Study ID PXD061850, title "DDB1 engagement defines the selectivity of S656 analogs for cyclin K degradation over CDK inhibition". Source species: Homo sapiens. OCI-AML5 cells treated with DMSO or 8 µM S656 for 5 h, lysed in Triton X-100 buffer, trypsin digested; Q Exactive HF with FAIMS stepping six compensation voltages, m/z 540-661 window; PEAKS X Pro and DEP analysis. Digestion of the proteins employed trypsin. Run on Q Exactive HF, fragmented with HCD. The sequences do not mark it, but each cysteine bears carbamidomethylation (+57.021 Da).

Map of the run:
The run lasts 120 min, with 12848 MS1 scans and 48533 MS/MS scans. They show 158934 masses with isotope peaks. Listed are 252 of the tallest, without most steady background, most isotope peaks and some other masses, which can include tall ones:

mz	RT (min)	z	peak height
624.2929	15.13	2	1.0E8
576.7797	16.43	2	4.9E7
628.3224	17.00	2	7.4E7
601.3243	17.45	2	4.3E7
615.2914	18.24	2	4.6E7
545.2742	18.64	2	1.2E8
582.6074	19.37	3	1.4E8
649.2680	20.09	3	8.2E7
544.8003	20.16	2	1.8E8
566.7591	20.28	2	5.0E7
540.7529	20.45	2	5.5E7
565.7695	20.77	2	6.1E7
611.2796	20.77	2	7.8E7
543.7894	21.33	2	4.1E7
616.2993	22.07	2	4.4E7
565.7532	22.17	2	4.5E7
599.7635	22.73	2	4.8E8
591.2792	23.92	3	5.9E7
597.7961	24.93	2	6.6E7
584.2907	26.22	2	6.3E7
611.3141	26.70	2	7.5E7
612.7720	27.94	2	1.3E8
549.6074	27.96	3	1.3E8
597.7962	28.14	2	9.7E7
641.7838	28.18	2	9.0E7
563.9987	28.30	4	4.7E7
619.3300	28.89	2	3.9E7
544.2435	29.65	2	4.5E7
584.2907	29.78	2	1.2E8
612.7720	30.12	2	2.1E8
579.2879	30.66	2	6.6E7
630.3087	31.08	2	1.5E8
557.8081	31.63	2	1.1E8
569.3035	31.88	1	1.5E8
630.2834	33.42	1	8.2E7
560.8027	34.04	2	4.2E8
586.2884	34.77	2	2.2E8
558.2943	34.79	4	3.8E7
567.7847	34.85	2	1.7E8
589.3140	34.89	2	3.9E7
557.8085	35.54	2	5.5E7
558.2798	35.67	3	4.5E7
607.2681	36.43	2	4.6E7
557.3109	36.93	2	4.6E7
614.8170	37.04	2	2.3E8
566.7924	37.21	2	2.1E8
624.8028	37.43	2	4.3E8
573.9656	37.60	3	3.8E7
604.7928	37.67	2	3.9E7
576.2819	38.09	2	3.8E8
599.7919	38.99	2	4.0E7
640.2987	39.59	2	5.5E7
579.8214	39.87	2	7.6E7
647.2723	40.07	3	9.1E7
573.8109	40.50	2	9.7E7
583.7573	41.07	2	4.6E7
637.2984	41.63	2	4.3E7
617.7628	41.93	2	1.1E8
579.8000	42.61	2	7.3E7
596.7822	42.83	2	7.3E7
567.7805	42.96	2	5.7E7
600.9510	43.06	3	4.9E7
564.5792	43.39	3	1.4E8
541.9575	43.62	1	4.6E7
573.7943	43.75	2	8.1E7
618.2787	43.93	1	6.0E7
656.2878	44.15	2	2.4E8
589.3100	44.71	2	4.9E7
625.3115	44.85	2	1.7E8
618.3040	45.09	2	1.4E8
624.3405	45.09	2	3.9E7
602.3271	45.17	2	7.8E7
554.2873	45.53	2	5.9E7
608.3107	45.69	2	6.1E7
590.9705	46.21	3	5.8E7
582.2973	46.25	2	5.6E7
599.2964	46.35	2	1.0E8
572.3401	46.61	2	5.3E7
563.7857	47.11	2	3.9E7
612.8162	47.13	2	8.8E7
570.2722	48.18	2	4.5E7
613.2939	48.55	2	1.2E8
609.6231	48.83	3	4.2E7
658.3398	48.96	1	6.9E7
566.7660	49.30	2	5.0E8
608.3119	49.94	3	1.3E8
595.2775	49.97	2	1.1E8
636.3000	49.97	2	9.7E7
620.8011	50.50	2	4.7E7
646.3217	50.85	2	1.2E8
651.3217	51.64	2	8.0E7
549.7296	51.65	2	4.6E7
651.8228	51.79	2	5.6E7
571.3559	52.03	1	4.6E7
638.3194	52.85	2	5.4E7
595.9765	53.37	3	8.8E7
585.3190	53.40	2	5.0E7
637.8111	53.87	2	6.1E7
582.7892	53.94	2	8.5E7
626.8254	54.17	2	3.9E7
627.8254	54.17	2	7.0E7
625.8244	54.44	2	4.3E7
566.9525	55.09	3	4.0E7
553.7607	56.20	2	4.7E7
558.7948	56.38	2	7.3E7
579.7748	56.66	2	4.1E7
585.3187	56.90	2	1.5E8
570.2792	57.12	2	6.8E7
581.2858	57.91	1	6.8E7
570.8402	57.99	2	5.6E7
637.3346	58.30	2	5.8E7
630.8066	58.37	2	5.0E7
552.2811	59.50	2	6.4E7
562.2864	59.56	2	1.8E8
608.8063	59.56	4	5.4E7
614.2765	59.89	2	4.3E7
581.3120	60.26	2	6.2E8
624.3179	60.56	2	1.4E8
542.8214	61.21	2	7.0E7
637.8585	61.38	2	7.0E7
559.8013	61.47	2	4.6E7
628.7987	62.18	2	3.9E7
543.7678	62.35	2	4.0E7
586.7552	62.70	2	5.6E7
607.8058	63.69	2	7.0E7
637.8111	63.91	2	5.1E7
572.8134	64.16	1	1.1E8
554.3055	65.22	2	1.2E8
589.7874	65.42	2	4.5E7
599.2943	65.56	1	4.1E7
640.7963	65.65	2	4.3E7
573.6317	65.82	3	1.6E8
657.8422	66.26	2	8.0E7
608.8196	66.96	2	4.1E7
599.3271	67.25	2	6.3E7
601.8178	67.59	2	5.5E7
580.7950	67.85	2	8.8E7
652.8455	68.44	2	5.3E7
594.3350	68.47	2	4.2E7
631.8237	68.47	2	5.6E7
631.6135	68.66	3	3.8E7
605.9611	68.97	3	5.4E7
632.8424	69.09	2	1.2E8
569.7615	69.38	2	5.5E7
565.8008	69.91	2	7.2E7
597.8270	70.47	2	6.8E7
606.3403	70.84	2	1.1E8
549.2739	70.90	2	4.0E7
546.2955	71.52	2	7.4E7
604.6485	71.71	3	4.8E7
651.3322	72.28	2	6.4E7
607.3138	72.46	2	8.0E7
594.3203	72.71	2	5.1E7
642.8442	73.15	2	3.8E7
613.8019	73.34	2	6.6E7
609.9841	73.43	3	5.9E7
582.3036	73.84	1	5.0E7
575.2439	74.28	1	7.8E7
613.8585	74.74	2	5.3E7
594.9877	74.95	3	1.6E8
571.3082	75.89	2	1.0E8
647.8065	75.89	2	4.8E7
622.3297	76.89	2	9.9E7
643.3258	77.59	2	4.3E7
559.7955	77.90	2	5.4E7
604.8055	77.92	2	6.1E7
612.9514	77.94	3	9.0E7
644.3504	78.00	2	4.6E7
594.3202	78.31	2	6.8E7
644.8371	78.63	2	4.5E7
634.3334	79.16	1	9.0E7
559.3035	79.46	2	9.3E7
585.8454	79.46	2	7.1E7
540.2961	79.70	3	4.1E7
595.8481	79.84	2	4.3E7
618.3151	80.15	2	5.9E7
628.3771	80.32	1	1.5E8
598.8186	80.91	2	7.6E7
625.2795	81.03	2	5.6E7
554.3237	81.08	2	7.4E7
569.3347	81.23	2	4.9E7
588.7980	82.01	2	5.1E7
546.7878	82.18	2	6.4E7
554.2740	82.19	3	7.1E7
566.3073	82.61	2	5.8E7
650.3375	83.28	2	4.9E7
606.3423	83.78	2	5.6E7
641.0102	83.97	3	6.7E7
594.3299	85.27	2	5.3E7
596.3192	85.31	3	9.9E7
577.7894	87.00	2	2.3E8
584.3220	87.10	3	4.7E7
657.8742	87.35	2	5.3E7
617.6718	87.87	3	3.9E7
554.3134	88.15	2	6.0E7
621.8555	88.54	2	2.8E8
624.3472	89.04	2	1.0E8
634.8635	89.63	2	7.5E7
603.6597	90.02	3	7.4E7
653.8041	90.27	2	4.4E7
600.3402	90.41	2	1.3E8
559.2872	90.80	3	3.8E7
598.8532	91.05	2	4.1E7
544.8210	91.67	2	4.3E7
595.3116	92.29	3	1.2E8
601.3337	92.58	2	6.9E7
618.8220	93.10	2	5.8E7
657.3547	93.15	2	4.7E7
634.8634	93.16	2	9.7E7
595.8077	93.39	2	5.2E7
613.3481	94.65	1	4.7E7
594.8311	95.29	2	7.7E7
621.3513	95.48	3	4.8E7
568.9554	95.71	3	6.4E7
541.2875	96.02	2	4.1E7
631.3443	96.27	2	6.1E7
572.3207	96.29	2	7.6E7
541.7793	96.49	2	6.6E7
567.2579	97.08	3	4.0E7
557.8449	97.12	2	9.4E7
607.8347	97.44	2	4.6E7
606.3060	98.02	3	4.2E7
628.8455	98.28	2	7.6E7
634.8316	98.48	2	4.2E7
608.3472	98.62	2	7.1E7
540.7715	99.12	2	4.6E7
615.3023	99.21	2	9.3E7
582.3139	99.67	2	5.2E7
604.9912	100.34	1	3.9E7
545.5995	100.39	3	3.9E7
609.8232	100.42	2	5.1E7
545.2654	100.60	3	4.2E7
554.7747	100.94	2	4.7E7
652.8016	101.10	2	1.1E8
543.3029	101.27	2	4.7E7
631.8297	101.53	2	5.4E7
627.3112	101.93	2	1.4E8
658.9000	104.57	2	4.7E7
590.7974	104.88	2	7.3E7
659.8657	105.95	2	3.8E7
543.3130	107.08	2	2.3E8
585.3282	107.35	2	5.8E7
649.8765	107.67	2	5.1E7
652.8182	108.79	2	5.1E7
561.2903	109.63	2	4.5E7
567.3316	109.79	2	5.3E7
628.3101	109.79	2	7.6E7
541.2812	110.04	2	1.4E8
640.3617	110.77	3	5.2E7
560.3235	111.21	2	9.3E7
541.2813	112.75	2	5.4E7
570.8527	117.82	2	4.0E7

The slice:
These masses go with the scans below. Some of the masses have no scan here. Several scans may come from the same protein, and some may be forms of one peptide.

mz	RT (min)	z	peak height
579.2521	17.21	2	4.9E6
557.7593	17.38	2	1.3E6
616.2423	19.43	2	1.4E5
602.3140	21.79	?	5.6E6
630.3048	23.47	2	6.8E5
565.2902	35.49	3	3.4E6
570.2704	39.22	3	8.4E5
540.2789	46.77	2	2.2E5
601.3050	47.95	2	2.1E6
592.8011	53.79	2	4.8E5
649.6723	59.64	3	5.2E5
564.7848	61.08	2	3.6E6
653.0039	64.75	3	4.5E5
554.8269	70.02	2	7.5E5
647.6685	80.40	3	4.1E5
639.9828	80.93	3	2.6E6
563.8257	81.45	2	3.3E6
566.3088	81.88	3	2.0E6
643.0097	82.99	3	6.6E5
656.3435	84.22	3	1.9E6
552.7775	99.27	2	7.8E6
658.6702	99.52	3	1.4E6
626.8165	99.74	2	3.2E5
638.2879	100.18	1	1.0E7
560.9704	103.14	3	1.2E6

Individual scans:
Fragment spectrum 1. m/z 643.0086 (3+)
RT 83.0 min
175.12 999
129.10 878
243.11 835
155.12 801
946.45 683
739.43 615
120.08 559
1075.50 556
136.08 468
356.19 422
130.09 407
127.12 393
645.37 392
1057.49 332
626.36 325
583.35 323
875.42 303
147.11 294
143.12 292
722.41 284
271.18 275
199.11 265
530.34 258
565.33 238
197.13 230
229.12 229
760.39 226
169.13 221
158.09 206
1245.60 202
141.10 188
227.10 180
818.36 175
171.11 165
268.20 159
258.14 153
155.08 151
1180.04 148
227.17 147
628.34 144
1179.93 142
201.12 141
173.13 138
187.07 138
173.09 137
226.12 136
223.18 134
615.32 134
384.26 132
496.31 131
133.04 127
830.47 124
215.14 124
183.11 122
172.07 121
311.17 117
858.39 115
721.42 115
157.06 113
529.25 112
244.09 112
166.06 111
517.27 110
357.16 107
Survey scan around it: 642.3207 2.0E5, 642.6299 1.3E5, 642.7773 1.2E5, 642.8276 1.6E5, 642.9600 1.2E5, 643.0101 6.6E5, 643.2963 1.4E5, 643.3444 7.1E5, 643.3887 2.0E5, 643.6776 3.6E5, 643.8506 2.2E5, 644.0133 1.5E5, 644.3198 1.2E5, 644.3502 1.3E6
Ions assigned: y1 (147.11) | y4 (530.34) | y5 (645.37) | y6 (760.39) | y7 (875.42) | y8 (946.45) | y9 (1075.50) | y11 (1245.60) | b1 (155.12) | b2 (268.20) | b4 (496.31) | b5 (583.35) | b7 (739.43) | y1-H2O (129.10) | y1-NH3 (130.09) | y5-NH3 (628.34) | y7-NH3 (858.39) | y9-H2O (1057.49) | y9-H2O++ (529.25) | b5-H2O (565.33) | b7-H2O (721.42) | b7-NH3 (722.41) | a1 (127.12) | int GI-CO (143.12) | int GI (171.11) | int AD (187.07) | int LD-CO (201.12) | int IL (227.17) | int LD (229.12)
Likeliest peptide: [+26.0157]-KILDSVGIEADDDRLNK [high]
From: Large ribosomal subunit protein P2 (RPLP2, P05387)

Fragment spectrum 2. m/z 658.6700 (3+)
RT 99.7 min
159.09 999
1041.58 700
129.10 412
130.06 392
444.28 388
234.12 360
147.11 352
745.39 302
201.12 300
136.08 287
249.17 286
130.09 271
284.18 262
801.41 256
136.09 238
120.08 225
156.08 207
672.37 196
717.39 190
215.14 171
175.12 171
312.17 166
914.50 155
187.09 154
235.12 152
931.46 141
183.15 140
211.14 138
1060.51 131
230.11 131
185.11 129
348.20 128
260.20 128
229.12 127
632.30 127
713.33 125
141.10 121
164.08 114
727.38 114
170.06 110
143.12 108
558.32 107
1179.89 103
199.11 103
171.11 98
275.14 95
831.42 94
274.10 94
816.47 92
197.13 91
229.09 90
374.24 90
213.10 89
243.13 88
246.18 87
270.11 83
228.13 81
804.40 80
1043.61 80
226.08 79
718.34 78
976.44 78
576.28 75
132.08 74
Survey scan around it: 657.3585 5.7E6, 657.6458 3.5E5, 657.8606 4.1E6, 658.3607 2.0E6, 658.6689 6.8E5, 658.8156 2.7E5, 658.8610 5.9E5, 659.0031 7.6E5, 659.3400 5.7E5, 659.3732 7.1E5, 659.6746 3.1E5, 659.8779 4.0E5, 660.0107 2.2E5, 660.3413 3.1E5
Ions assigned: y1 (147.11) | y2 (246.18) | y4 (444.28) | y5 (558.32) | y6 (672.37) | y7 (801.41) | y8 (914.50) | b6 (632.30) | b7 (745.39) | b8 (931.46) | b9 (1060.51) | y1-H2O (129.10) | y1-NH3 (130.09) | b7-H2O (727.38) | a7 (717.39) | int SEG (274.10) | F immonium (120.08) | W immonium (159.09)
Likeliest peptide: [+26.0157]-KGFSEGLWEIENNPTVK [very low]
From: Hepatoma-derived growth factor (HDGF, P51858), if the peptide is right

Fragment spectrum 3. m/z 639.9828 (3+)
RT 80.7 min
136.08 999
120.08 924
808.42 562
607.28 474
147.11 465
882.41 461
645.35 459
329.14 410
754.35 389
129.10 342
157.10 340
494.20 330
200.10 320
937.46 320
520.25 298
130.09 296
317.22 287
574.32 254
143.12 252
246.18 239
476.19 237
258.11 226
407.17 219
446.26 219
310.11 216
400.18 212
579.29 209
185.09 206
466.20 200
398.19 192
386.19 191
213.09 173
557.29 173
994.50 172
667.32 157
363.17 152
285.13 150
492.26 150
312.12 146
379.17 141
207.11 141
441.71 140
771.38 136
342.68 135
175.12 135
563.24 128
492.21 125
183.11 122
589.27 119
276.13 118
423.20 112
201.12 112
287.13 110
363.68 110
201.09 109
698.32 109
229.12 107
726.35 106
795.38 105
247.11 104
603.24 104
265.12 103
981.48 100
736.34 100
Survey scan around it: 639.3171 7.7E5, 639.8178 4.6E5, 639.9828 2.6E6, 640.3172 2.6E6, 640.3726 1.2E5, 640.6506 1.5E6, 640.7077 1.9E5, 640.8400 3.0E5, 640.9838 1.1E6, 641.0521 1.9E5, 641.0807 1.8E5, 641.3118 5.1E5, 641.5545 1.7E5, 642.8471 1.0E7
Ions assigned: y1 (147.11) | y2 (246.18) | y3 (317.22) | y4 (446.26) | y5 (574.32) | y6 (645.35) | y7 (808.42) | y8 (937.46) | b2 (185.09) | b5 (494.20) | b6 (607.28) | b7 (754.35) | b8 (882.41) | b8++ (441.71) | b9 (981.48) | y1-H2O (129.10) | y1-NH3 (130.09) | y5-NH3 (557.29) | b5-H2O (476.19) | b6-H2O (589.27) | b7-H2O (736.34) | a2 (157.10) | a5 (466.20) | a6 (579.29) | a7 (726.35) | int AQ (200.10) | int EA (201.09) | int VE-CO (201.12) | int PD (213.09) | int VE (229.12) | int QE (258.11) | int FQ (276.13) | int DGH (310.11) | int AQE (329.14) | int YAQ (363.17) | int AQEA (400.18) | int PDGH (407.17) | int DGHL (423.20) | int EYAQ (492.21) | int PDGHL (520.25) | int PDGHLF (667.32) | F immonium (120.08) | Y immonium (136.08)
Likeliest peptide: SPDGHLFQVEYAQEAVK [very high]
From: Proteasome subunit alpha type-7 (PSMA7, O14818) (or a close relative)

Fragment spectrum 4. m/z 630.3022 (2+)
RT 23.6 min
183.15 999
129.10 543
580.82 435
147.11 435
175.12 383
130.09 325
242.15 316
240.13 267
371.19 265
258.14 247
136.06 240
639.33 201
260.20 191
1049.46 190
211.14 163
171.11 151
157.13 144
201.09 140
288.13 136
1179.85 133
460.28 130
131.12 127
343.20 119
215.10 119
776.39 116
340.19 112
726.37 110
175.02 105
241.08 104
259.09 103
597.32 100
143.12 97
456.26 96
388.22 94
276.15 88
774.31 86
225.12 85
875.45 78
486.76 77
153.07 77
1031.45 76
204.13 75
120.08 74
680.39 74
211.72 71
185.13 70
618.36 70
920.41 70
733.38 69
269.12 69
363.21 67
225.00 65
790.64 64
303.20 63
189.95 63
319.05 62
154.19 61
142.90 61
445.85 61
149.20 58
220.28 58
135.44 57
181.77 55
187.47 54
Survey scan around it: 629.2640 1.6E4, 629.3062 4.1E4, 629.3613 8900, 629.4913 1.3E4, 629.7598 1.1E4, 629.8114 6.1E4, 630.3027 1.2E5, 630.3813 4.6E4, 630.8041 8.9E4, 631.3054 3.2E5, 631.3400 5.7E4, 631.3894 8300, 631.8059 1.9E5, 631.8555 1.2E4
Ions assigned: y1 (147.11) | y2 (276.15) | y7 (920.41) | y8 (1049.46) | b2 (211.14) | b3 (340.19) | b5 (597.32) | b6 (726.37) | y1-H2O (129.10) | y1-NH3 (130.09) | y2-H2O (258.14) | y6-H2O (774.31) | y8-H2O (1031.45) | a2 (183.15)
Likeliest peptide: [+26.0157]-ALEKEEEEEK [moderate]
From: Pre-mRNA-processing factor 40 homolog A (PRPF40A, O75400), if the peptide is right

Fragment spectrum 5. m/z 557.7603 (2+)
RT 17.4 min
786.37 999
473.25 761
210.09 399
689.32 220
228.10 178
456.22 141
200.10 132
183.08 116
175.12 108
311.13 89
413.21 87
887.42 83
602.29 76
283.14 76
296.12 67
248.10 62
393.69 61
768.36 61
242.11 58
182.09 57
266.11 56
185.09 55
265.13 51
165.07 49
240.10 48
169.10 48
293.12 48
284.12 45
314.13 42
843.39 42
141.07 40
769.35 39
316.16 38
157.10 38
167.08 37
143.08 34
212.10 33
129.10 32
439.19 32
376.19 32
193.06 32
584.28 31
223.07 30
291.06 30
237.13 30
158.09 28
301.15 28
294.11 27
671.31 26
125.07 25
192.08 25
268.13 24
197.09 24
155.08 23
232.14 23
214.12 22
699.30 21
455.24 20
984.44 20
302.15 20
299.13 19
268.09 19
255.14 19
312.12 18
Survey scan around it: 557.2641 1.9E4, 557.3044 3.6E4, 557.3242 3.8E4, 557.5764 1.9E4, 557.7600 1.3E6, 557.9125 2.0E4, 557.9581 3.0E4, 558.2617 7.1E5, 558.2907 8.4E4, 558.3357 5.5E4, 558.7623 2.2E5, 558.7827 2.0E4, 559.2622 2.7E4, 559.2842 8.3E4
Ions assigned: y1 (175.12) | y2 (232.14) | y4 (376.19) | y5 (473.25) | y5++ (237.13) | y6 (602.29) | y7 (689.32) | y8 (786.37) | y8++ (393.69) | y9 (887.42) | b1 (141.07) | b2 (228.10) | y1-NH3 (158.09) | y3-NH3 (302.15) | y5-H2O (455.24) | y5-NH3 (456.22) | y6-H2O (584.28) | y7-H2O (671.31) | y8-H2O (768.36) | y8-NH3 (769.35) | b2-H2O (210.09) | b3-H2O (311.13) | b3-NH3 (312.12) | a2 (200.10) | a3 (301.15) | int PG (155.08) | int PS-CO (157.10) | int PS-H2O (167.08) | int PS (185.09) | int PGS (242.11) | int EPG-H2O (266.11) | int EPG (284.12) | int PSE-H2O (296.12) | int PGSG (299.13) | int PSE (314.13)
Likeliest peptide: [+26.0157]-NSTPSEPGSGR [high]
From: Hepatoma-derived growth factor (HDGF, P51858)

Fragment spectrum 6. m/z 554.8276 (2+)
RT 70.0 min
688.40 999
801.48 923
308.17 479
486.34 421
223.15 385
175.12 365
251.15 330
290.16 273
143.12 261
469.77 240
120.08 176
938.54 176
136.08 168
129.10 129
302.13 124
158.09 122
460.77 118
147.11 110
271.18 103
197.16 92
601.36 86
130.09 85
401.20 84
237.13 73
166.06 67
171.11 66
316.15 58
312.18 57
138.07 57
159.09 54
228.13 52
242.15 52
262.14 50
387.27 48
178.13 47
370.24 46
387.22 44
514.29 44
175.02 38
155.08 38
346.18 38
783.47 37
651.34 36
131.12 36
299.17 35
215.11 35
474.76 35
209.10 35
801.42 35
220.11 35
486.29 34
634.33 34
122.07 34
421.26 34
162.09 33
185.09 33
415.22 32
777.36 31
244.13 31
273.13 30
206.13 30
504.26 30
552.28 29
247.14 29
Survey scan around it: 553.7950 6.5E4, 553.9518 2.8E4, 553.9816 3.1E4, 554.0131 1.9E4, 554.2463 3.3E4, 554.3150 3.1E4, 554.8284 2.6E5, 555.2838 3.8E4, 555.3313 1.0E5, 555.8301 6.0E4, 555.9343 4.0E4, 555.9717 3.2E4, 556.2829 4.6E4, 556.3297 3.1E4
Ions assigned: y1 (175.12) | y3 (387.27) | y4 (486.34) | y5 (601.36) | y6 (688.40) | y7 (801.48) | y8 (938.54) | y8++ (469.77) | b2 (171.11) | b3 (308.17) | b4 (421.26) | y1-NH3 (158.09) | y2-NH3 (271.18) | y3-NH3 (370.24) | y7-H2O (783.47) | y8-H2O++ (460.77) | b3-H2O (290.16) | a2 (143.12) | int HL-CO (223.15) | int VH (237.13) | int HL (251.15) | int SDV (302.13) | int LSD (316.15) | int SDVV (401.20) | int LSDV (415.22)
Likeliest peptide: AVHLSDVVLR [very high]
From: Peroxisomal membrane protein 11B (PEX11B, O96011)

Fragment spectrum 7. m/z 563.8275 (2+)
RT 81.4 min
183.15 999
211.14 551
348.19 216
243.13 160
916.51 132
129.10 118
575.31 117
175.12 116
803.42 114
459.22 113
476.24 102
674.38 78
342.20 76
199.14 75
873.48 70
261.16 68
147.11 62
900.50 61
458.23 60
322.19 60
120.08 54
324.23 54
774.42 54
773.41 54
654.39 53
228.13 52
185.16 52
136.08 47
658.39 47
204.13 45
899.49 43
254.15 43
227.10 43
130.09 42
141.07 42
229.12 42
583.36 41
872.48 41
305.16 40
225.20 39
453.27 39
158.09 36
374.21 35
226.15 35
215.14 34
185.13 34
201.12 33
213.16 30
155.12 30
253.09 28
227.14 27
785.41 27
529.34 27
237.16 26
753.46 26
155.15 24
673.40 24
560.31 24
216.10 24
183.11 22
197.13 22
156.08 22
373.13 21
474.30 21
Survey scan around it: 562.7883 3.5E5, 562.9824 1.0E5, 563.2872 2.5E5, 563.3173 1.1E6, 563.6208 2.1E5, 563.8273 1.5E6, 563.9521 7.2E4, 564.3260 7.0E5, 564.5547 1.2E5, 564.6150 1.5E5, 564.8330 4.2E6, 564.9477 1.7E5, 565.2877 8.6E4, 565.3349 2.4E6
Ions assigned: y1 (147.11) | y2 (204.13) | y3 (261.16) | y4 (348.19) | y5 (476.24) | y6 (575.31) | y7 (674.38) | y8 (803.42) | y9 (916.51) | b2 (211.14) | b3 (324.23) | b4 (453.27) | y1-H2O (129.10) | y1-NH3 (130.09) | y5-H2O (458.23) | y5-NH3 (459.22) | y8-H2O (785.41) | y9-NH3 (899.49) | a2 (183.15) | int VV (199.14) | int EV-CO (201.12) | int LE-CO (215.14) | int QS (216.10) | int VQ (228.13) | int EV (229.12) | int LE (243.13) | int LEV (342.20)
Likeliest peptide: [+26.0157]-ALLEVVQSGGK [moderate]
From: Proteasome subunit alpha type-7 (PSMA7, O14818) (or a close relative), if the peptide is right

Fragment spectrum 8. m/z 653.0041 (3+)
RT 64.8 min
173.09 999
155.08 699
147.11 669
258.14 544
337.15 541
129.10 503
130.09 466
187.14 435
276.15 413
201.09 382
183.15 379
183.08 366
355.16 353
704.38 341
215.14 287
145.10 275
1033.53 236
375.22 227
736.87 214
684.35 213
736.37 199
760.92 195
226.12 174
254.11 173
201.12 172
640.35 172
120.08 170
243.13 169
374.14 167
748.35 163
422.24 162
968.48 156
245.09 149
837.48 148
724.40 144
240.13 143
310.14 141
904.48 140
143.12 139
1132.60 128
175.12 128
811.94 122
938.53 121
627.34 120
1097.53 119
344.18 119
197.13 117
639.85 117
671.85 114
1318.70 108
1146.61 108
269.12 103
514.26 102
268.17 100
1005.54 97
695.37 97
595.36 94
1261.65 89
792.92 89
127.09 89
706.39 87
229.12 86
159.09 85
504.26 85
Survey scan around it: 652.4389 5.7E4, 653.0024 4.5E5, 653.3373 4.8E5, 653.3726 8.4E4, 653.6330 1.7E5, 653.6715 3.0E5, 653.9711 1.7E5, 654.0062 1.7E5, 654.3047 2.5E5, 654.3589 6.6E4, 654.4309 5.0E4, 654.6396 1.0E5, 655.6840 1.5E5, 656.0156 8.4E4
Ions assigned: y1 (147.11) | y2 (276.15) | y3 (375.22) | y4 (504.26) | y6 (748.35) | y11++ (671.85) | y12++ (736.37) | y13++ (792.92) | b2 (201.09) | y1-H2O (129.10) | y1-NH3 (130.09) | y2-H2O (258.14) | y6-CH4SO (684.35) | y11-CH4SO++ (639.85) | y12-CH4SO++ (704.38) | y13-CH4SO++ (760.92) | b2-H2O (183.08) | b3-H2O (254.11) | b4-H2O (355.16) | a2 (173.09) | int TLE (344.18) | int PM[+15.9949]E (374.14) | int EVER (514.26) | y11-CH4SO++ isotope (640.35) | y12++ isotope (736.87)
Likeliest peptide: EAATLEVERPLPM[+15.9949]EVEK [very high]
From: Hepatoma-derived growth factor (HDGF, P51858)

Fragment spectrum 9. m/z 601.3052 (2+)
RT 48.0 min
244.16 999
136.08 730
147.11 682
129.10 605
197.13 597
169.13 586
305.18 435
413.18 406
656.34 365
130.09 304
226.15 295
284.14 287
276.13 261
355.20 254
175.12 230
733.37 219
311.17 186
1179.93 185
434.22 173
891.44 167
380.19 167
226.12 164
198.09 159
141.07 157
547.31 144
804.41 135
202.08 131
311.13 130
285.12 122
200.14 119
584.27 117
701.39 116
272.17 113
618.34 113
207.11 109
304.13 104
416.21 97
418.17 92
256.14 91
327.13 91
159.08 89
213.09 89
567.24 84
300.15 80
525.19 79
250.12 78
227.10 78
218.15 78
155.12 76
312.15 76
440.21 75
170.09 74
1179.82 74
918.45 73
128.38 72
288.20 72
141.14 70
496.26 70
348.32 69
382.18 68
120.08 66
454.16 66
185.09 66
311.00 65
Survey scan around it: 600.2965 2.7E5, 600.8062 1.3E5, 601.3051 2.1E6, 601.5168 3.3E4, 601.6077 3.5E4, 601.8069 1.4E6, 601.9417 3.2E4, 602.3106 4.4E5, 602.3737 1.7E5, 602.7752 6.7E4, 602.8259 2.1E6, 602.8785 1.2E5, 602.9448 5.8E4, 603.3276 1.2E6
Ions assigned: y1 (147.11) | y2 (218.15) | y3 (305.18) | y4 (434.22) | y5 (547.31) | y6 (618.34) | y7 (733.37) | y8 (804.41) | y9 (891.44) | b2 (197.13) | b3 (311.17) | b6 (584.27) | y1-H2O (129.10) | y1-NH3 (130.09) | y2-H2O (200.14) | y4-H2O (416.21) | b4-H2O (380.19) | b6-NH3 (567.24) | a2 (169.13) | int DAL (300.15)
Likeliest peptide: [+26.0157]-LGNSADALESAK [high]
From: Peroxisomal membrane protein 11B (PEX11B, O96011)

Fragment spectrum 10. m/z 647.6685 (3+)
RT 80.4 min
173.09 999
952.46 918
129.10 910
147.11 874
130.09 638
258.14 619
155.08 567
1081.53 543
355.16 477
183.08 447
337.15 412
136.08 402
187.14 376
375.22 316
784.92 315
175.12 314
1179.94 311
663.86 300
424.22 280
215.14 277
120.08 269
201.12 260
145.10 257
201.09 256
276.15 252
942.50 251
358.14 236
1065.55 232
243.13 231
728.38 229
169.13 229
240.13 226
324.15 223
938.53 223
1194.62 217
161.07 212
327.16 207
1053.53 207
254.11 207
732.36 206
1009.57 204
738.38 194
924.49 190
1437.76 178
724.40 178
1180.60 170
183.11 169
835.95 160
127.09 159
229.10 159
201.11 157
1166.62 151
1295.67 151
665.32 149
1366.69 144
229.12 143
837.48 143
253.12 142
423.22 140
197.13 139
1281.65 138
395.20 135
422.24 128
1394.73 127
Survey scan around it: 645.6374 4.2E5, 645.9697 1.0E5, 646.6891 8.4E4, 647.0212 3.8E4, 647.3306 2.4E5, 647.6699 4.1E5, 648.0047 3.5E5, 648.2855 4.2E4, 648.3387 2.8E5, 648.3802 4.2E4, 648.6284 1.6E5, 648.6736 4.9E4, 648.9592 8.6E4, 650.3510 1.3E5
Against scan 8, the neutral mass is about 16.01 Da lighter. The peaks in common include that scan's b2, y1, y2 and y3. Moved by the same mass, divided by the ion's charge: that scan's y6 to 732.36, y11++ to 663.86, y12++ to 728.38, y13++ to 784.92.
Ions assigned: y1 (147.11) | y2 (276.15) | y3 (375.22) | y6 (732.36) | y7++ (423.22) | y8 (942.50) | y11++ (663.86) | y12++ (728.38) | y13++ (784.92) | b2 (201.09) | y1-H2O (129.10) | y1-NH3 (130.09) | y2-H2O (258.14) | b2-H2O (183.08) | b3-H2O (254.11) | b4-H2O (355.16) | a2 (173.09) | int PME (358.14)
Likeliest peptide: EAATLEVERPLPMEVEK [very high]
From: Hepatoma-derived growth factor (HDGF, P51858)

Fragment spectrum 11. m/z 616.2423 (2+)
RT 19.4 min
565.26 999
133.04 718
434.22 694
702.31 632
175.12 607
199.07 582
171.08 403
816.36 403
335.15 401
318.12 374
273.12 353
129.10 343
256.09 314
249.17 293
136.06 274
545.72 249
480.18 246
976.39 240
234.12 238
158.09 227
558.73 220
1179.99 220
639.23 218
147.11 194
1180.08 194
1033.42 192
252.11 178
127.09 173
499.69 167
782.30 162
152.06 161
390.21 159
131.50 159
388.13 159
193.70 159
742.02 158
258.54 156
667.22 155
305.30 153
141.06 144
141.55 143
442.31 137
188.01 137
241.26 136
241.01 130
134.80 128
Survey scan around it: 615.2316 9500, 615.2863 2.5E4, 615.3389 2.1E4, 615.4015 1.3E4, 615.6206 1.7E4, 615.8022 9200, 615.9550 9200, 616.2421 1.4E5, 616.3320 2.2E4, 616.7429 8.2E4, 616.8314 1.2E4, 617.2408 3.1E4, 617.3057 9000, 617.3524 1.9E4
Ions assigned: y1 (175.12) | y2 (335.15) | y3 (434.22) | y4 (565.26) | y5 (702.31) | y6 (816.36) | y7 (976.39) | y8 (1033.42) | y9++ (545.72) | b2 (199.07) | b3 (256.09) | b6 (667.22) | y1-NH3 (158.09) | y2-NH3 (318.12) | y7-NH3++ (480.18) | a2 (171.08) | a6 (639.23) | int NH (252.11) | C(cam) immonium (133.04)
Likeliest peptide: [+26.0157]-DGGCNHMVCR [high]
From: E3 ubiquitin-protein ligase ARIH1 (ARIH1, Q9Y4X5)

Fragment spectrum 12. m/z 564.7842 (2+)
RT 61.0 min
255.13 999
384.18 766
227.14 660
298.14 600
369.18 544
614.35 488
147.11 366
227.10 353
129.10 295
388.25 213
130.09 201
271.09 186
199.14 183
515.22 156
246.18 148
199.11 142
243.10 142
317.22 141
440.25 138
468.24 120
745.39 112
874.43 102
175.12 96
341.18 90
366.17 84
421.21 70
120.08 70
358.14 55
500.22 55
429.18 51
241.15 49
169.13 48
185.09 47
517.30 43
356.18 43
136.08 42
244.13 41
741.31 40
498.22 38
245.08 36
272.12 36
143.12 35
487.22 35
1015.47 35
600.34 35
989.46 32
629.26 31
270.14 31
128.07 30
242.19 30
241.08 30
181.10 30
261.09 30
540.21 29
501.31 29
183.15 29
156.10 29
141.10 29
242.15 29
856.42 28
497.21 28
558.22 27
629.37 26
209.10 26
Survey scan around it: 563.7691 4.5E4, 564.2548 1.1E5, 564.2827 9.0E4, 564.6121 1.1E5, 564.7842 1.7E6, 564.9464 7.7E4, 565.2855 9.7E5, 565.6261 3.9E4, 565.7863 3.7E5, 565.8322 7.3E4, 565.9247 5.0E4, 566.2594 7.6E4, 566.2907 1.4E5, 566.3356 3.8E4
Ions assigned: y1 (147.11) | y2 (246.18) | y3 (317.22) | y4 (388.25) | y5 (517.30) | y6 (614.35) | y7 (745.39) | y8 (874.43) | y9 (989.46) | b2 (255.13) | b3 (384.18) | b4 (515.22) | b6 (741.31) | y1-H2O (129.10) | y1-NH3 (130.09) | y8-H2O (856.42) | b3-H2O (366.17) | b4-H2O (497.21) | a2 (227.14) | a3 (356.18) | a4 (487.22) | int PE-CO (199.11) | int PE (227.10) | int AAV (242.15) | int DE (245.08) | int EM (261.09) | int EAA (272.12) | int PEA (298.14) | int EMP (358.14) | int PEAA (369.18) | int MPEA (429.18) | int PEAAV (468.24)
Likeliest peptide: [+26.0157]-IDEMPEAAVK [high]
From: Hepatoma-derived growth factor (HDGF, P51858)

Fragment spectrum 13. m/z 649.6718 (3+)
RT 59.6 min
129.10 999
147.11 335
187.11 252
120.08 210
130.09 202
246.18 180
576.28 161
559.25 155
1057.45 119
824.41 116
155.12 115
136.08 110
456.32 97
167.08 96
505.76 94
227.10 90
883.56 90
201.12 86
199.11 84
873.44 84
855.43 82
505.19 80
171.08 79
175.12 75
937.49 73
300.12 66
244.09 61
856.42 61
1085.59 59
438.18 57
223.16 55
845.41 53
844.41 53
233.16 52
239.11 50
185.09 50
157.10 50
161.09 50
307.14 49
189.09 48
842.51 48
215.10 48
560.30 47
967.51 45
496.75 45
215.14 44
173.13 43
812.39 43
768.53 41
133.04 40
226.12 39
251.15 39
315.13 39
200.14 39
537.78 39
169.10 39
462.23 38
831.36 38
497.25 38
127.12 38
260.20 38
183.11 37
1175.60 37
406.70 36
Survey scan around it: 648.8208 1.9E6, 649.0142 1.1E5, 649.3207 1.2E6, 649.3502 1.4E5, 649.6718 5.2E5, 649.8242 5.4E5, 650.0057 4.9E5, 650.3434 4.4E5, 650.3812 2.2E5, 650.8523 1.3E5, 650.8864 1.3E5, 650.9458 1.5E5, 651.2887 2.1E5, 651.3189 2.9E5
Ions assigned: y1 (147.11) | y2 (246.18) | y5 (560.30) | y7 (824.41) | y8 (937.49) | y9++ (537.78) | y10 (1175.60) | b1 (155.12) | b4 (462.23) | b5 (576.28) | b8 (873.44) | b9++ (505.76) | y1-H2O (129.10) | y1-NH3 (130.09) | b5-NH3 (559.25) | b8-H2O (855.43) | b8-NH3 (856.42) | b9-H2O++ (496.75) | b9-NH3++ (497.25) | a1 (127.12) | int AQD (315.13) | Y immonium (136.08)
Likeliest peptide: [+26.0157]-KGSYNPVTHIYTAQDVK [moderate]
From: Beta-hexosaminidase subunit alpha (HEXA, P06865), if the peptide is right

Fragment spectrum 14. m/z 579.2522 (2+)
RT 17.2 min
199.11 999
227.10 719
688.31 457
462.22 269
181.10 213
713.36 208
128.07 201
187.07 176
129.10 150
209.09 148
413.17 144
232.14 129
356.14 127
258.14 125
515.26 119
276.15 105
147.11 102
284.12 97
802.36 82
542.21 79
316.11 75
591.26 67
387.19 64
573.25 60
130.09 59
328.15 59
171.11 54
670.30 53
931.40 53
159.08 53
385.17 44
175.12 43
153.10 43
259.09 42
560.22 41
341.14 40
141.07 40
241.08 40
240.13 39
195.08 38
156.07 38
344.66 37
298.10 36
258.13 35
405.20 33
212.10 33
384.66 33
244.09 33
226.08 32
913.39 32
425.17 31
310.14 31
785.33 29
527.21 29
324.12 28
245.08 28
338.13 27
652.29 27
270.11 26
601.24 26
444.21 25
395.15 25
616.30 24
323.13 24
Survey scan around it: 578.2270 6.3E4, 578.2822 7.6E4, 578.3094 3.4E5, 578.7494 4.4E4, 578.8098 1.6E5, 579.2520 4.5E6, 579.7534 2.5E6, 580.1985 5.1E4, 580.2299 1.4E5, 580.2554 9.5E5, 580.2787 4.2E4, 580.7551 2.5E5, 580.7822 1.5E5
Ions assigned: y1 (147.11) | y2 (276.15) | y3 (405.20) | y4 (462.22) | y5 (591.26) | y6 (688.31) | y6++ (344.66) | y7 (802.36) | y8 (931.40) | b1 (156.07) | b2 (227.10) | b3 (356.14) | y1-H2O (129.10) | y1-NH3 (130.09) | y2-H2O (258.14) | y3-H2O (387.19) | y4-H2O (444.21) | y5-H2O (573.25) | y6-H2O (670.30) | y7-NH3 (785.33) | y8-H2O (913.39) | b2-H2O (209.09) | b3-H2O (338.13) | a1 (128.07) | a2 (199.11) | a3 (328.15) | int EG-CO (159.08) | int EG (187.07) | int NP (212.10) | int EN-H2O (226.08) | int EE-H2O (241.08) | int EN (244.09) | int EE (259.09) | int PEG (284.12) | int EGE-H2O (298.10) | int EGE (316.11) | int ENP-H2O (323.13) | int ENP (341.14) | int PEGE (413.17) | int PEGEE (542.21)
Likeliest peptide: [+26.0157]-EAENPEGEEK [high]
From: Hepatoma-derived growth factor (HDGF, P51858)

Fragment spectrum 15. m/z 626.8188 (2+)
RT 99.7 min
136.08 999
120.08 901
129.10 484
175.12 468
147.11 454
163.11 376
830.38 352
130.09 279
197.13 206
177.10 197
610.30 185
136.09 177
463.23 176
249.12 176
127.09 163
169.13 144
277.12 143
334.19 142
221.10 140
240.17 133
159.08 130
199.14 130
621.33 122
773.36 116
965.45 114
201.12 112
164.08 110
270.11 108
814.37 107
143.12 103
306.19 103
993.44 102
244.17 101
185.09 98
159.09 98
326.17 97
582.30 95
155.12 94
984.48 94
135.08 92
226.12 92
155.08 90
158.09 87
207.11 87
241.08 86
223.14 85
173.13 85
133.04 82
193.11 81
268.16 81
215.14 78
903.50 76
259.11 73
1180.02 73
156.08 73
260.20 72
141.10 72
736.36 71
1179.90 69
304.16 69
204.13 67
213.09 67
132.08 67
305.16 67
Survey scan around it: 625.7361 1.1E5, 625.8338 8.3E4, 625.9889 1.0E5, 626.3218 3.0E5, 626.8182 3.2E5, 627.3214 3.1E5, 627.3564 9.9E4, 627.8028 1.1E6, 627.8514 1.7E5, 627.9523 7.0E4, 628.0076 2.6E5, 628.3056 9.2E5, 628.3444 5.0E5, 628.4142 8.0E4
Ions assigned: y1 (147.11) | y2 (260.20) | b1 (164.08) | b2 (221.10) | b3 (334.19) | b4 (463.23) | b5 (610.30) | b6 (773.36) | b7 (830.38) | b8 (993.44) | y1-H2O (129.10) | y1-NH3 (130.09) | a1 (136.09) | a2 (193.11) | a3 (306.19) | a5 (582.30) | a8 (965.45) | int EF-CO (249.12) | int EF-H2O (259.11) | int EF (277.12) | F immonium (120.08) | Y immonium (136.08)
Likeliest peptide: [+26.0157]-HGLEFYGYIK [moderate]
From: Protein arginine N-methyltransferase 3 (PRMT3, O60678), if the peptide is right

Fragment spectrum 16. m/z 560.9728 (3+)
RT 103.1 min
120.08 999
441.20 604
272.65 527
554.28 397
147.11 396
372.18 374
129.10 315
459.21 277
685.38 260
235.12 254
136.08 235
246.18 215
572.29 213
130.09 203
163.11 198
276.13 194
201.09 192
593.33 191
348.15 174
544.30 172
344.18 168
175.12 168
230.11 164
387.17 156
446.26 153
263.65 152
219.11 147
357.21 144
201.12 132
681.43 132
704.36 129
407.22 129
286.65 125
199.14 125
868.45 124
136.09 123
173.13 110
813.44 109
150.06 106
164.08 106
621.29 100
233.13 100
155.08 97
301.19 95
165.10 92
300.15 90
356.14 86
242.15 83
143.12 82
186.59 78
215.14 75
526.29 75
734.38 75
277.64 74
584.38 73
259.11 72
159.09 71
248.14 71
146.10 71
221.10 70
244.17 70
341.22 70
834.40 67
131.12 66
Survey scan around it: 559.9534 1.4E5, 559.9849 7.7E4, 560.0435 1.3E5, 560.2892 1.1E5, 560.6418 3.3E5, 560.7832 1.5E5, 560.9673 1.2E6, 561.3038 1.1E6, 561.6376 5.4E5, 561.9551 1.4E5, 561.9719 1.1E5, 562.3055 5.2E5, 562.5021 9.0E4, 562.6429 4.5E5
Ions assigned: y1 (147.11) | y2 (244.17) | y3 (301.19) | y6 (584.38) | y7 (681.43) | y7++ (341.22) | b3 (372.18) | b5 (572.29) | b6 (685.38) | y1-H2O (129.10) | y1-NH3 (130.09) | b5-H2O (554.28) | a2 (215.14) | a3 (344.18) | a5 (544.30) | int LAD (300.15)
Likeliest peptide: ELETVLADEPGLLGPK [very high]
From: Nck-associated protein 1-like (NCKAP1L, P55160)

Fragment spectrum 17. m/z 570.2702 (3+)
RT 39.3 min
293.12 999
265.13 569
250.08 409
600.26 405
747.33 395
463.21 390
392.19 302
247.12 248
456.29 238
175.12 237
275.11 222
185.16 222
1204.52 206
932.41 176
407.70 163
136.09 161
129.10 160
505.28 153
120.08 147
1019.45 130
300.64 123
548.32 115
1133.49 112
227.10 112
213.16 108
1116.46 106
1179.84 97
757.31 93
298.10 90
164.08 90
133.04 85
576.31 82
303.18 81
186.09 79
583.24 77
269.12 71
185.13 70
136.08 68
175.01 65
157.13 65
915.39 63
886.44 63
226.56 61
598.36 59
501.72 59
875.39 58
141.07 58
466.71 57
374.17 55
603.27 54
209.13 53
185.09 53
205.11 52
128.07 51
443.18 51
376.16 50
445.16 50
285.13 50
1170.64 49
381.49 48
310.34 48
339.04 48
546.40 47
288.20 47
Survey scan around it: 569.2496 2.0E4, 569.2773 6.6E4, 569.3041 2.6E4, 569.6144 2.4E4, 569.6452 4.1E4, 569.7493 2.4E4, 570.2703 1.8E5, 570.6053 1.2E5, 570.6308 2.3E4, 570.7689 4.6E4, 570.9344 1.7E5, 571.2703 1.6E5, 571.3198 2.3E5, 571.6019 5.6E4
Ions assigned: y1 (175.12) | y2 (303.18) | y3 (463.21) | y4 (600.26) | y4++ (300.64) | y5 (747.33) | y5++ (374.17) | y6 (875.39) | y7 (932.41) | y7++ (466.71) | y8 (1019.45) | y9 (1133.49) | y10 (1204.52) | b2 (293.12) | b3 (392.19) | b4 (505.28) | b5 (576.31) | y4-NH3 (583.24) | y7-NH3 (915.39) | y9-NH3 (1116.46) | b2-H2O (275.11) | a1 (128.07) | a2 (265.13) | a5 (548.32) | int IA-CO (157.13) | int IA (185.13) | int VI-CO (185.16) | int AN (186.09) | int VI (213.16) | int FH (285.13) | int HC (298.10) | int FHC (445.16) | F immonium (120.08) | C(cam) immonium (133.04)
Likeliest peptide: [+26.0157]-EHVIANSGQFHCQR [high]
From: Nck-associated protein 1-like (NCKAP1L, P55160)

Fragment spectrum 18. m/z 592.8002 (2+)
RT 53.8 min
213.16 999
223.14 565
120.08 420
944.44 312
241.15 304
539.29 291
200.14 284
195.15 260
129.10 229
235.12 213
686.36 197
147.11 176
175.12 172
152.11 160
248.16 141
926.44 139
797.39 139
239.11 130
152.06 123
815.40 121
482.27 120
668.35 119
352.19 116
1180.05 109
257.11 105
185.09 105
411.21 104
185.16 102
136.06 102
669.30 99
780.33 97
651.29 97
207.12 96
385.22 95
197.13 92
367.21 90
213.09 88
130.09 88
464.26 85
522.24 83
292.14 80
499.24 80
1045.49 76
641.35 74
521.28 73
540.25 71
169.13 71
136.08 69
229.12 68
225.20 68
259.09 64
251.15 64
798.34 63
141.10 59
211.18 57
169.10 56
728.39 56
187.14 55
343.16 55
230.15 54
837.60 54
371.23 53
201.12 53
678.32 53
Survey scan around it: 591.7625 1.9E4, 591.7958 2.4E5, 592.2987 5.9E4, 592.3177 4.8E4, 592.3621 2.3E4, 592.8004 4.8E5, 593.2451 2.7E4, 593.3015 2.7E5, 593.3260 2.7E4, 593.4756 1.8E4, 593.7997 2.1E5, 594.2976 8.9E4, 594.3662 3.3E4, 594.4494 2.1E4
Ions assigned: y1 (147.11) | y2 (248.16) | y3 (385.22) | y4 (482.27) | y5 (539.29) | y6 (686.36) | y7 (815.40) | y8 (944.44) | y9 (1045.49) | b2 (241.15) | b4 (499.24) | y1-H2O (129.10) | y1-NH3 (130.09) | y2-H2O (230.15) | y3-H2O (367.21) | y4-H2O (464.26) | y5-H2O (521.28) | y6-H2O (668.35) | y7-H2O (797.39) | y8-H2O (926.44) | b2-H2O (223.14) | b3-H2O (352.19) | a2 (213.16) | int PH-CO (207.12) | int PH (235.12) | int HT (239.11) | int EE (259.09) | int GPH (292.14) | F immonium (120.08)
Likeliest peptide: [+26.0157]-LTEEFGPHTK [high]
From: Nck-associated protein 1-like (NCKAP1L, P55160)

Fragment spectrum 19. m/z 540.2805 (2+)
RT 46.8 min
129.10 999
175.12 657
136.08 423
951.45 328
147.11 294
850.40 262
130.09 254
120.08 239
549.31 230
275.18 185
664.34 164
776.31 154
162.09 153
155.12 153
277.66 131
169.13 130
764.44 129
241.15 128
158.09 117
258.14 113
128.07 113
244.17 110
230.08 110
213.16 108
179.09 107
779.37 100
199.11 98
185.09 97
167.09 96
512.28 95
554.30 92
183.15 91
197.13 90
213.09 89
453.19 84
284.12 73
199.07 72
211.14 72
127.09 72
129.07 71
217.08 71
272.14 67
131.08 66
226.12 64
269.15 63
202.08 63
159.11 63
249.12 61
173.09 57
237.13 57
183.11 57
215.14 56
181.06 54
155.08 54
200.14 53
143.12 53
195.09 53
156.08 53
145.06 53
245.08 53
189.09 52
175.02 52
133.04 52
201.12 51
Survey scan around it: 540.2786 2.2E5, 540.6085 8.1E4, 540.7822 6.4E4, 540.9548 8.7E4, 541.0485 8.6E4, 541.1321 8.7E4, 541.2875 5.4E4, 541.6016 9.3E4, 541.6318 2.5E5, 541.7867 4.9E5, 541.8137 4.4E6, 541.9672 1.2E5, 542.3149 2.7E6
Ions assigned: y1 (175.12) | y4 (549.31) | y5 (664.34) | y6 (779.37) | y7 (850.40) | y8 (951.45) | y1-NH3 (158.09) | y2-NH3 (272.14) | F immonium (120.08)
Likeliest peptide: KTADDFLNR [very high]
From: Cyclin-H (CCNH, P51946)

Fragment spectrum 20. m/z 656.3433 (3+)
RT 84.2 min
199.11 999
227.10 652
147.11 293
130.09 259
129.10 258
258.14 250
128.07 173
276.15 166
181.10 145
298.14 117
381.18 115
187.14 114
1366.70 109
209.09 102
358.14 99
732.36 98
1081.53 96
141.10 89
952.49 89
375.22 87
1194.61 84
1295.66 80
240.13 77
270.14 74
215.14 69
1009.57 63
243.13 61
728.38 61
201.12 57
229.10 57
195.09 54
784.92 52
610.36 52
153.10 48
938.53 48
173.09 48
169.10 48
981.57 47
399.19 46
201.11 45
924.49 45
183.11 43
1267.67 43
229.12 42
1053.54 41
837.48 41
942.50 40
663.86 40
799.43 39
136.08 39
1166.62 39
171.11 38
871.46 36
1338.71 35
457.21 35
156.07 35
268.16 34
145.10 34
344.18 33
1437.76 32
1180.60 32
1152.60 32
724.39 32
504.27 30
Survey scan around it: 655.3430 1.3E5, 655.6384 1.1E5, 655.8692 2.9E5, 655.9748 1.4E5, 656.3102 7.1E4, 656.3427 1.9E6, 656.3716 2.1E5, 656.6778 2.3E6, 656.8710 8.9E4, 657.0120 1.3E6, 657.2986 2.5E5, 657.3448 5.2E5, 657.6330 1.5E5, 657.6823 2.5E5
Relative to scan 10, this peptide measures about 26.02 Da heavier. Shared peaks include that scan's y1, y2, y3, y6, y8, y11++, y12++ and y13++.
Ions assigned: y1 (147.11) | y2 (276.15) | y3 (375.22) | y4 (504.27) | y6 (732.36) | y8 (942.50) | y11++ (663.86) | y12++ (728.38) | y13++ (784.92) | b1 (156.07) | b2 (227.10) | b3 (298.14) | b4 (399.19) | y1-H2O (129.10) | y1-NH3 (130.09) | y2-H2O (258.14) | b2-H2O (209.09) | b4-H2O (381.18) | a1 (128.07) | a2 (199.11) | a3 (270.14) | int AT-CO (145.10) | int AT (173.09) | int TL-CO (187.14) | int PM-CO (201.11) | int EV-CO (201.12) | int TL (215.14) | int PM (229.10) | int EV (229.12) | int LE (243.13) | int TLE (344.18) | int PME (358.14) | int PMEV (457.21)
Likeliest peptide: [+26.0157]-EAATLEVERPLPMEVEK [high]
From: Hepatoma-derived growth factor (HDGF, P51858)

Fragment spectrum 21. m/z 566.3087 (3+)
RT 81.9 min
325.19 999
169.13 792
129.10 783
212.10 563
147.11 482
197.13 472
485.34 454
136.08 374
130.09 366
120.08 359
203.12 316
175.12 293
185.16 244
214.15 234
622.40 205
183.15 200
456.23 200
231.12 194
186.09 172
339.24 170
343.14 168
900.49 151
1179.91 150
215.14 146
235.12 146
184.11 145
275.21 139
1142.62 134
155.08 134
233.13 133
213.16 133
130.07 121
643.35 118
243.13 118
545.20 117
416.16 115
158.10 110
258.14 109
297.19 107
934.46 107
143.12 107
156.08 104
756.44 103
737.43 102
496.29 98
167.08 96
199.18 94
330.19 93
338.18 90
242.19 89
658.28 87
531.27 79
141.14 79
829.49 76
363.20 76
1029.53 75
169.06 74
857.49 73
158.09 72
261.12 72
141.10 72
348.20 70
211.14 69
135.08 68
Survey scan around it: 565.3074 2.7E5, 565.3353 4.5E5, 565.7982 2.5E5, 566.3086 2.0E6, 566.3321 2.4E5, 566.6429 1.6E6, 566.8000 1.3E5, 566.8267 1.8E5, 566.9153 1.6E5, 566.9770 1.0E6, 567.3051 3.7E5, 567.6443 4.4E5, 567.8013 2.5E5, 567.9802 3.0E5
Ions assigned: y1 (147.11) | y2 (275.21) | y4 (485.34) | y5 (622.40) | y6 (737.43) | y7 (900.49) | y8 (1029.53) | y9 (1142.62) | b2 (197.13) | b3 (325.19) | b4 (456.23) | y1-H2O (129.10) | y1-NH3 (130.09) | a2 (169.13) | a3 (297.19) | int GQ-CO (158.09) | int PL-CO (183.15) | int VL-CO (185.16) | int GQ (186.09) | int MV-CO (203.12) | int PL (211.14) | int VL (213.16) | int LE-CO (215.14) | int MV (231.12) | int HP (235.12) | int LK (242.19) | int LE (243.13) | int PLK (339.24) | int HPL (348.20) | int YDH (416.16) | int EYDH (545.20) | Y immonium (136.08)
Likeliest peptide: [+26.0157]-LGQMVLEYDHPLKK [high]
From: Nck-associated protein 1-like (NCKAP1L, P55160)

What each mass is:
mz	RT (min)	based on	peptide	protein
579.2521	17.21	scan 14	[+26.0157]-EAENPEGEEK	HDGF
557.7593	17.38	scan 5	[+26.0157]-NSTPSEPGSGR	HDGF
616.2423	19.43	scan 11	[+26.0157]-DGGCNHMVCR	ARIH1
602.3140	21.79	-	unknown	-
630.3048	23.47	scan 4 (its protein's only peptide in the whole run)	[+26.0157]-ALEKEEEEEK (uncertain)	PRPF40A, if the peptide is right (rests on one peptide)
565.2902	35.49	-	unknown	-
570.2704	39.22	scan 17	[+26.0157]-EHVIANSGQFHCQR	NCKAP1L
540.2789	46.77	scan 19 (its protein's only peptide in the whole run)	KTADDFLNR	CCNH (rests on one peptide)
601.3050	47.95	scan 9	[+26.0157]-LGNSADALESAK	PEX11B
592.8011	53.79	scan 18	[+26.0157]-LTEEFGPHTK	NCKAP1L
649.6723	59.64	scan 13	[+26.0157]-KGSYNPVTHIYTAQDVK (uncertain)	HEXA, if the peptide is right
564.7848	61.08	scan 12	[+26.0157]-IDEMPEAAVK	HDGF
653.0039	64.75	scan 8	EAATLEVERPLPM[+15.9949]EVEK	HDGF
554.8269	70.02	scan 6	AVHLSDVVLR	PEX11B
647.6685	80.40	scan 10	EAATLEVERPLPMEVEK	HDGF
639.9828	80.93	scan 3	SPDGHLFQVEYAQEAVK	PSMA7 (or a close relative)
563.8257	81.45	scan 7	[+26.0157]-ALLEVVQSGGK (uncertain)	PSMA7 (or a close relative), if the peptide is right
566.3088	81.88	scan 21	[+26.0157]-LGQMVLEYDHPLKK	NCKAP1L
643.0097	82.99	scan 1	[+26.0157]-KILDSVGIEADDDRLNK	RPLP2
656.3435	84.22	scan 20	[+26.0157]-EAATLEVERPLPMEVEK	HDGF
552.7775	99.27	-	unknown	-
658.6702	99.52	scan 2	[+26.0157]-KGFSEGLWEIENNPTVK (only a guess)	HDGF, if the peptide is right
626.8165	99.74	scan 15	[+26.0157]-HGLEFYGYIK (uncertain)	PRMT3, if the peptide is right
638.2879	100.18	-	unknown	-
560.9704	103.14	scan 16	ELETVLADEPGLLGPK	NCKAP1L

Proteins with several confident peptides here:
- Scans 5, 8, 10, 12, 14 and 20: 4 peptides of Hepatoma-derived growth factor (HDGF, P51858). These scans cover residues 30-39 and 171-208 of its 240 residues. Scan 2 may belong here too.
- Scans 6 and 9: 2 peptides of Peroxisomal membrane protein 11B (PEX11B, O96011). These scans cover residues 61-72 and 74-83 of its 259 residues.
- Scans 16, 17, 18 and 21: 4 peptides of Nck-associated protein 1-like (NCKAP1L, P55160). These scans cover residues 176-199, 327-340 and 350-365 of its 1127 residues.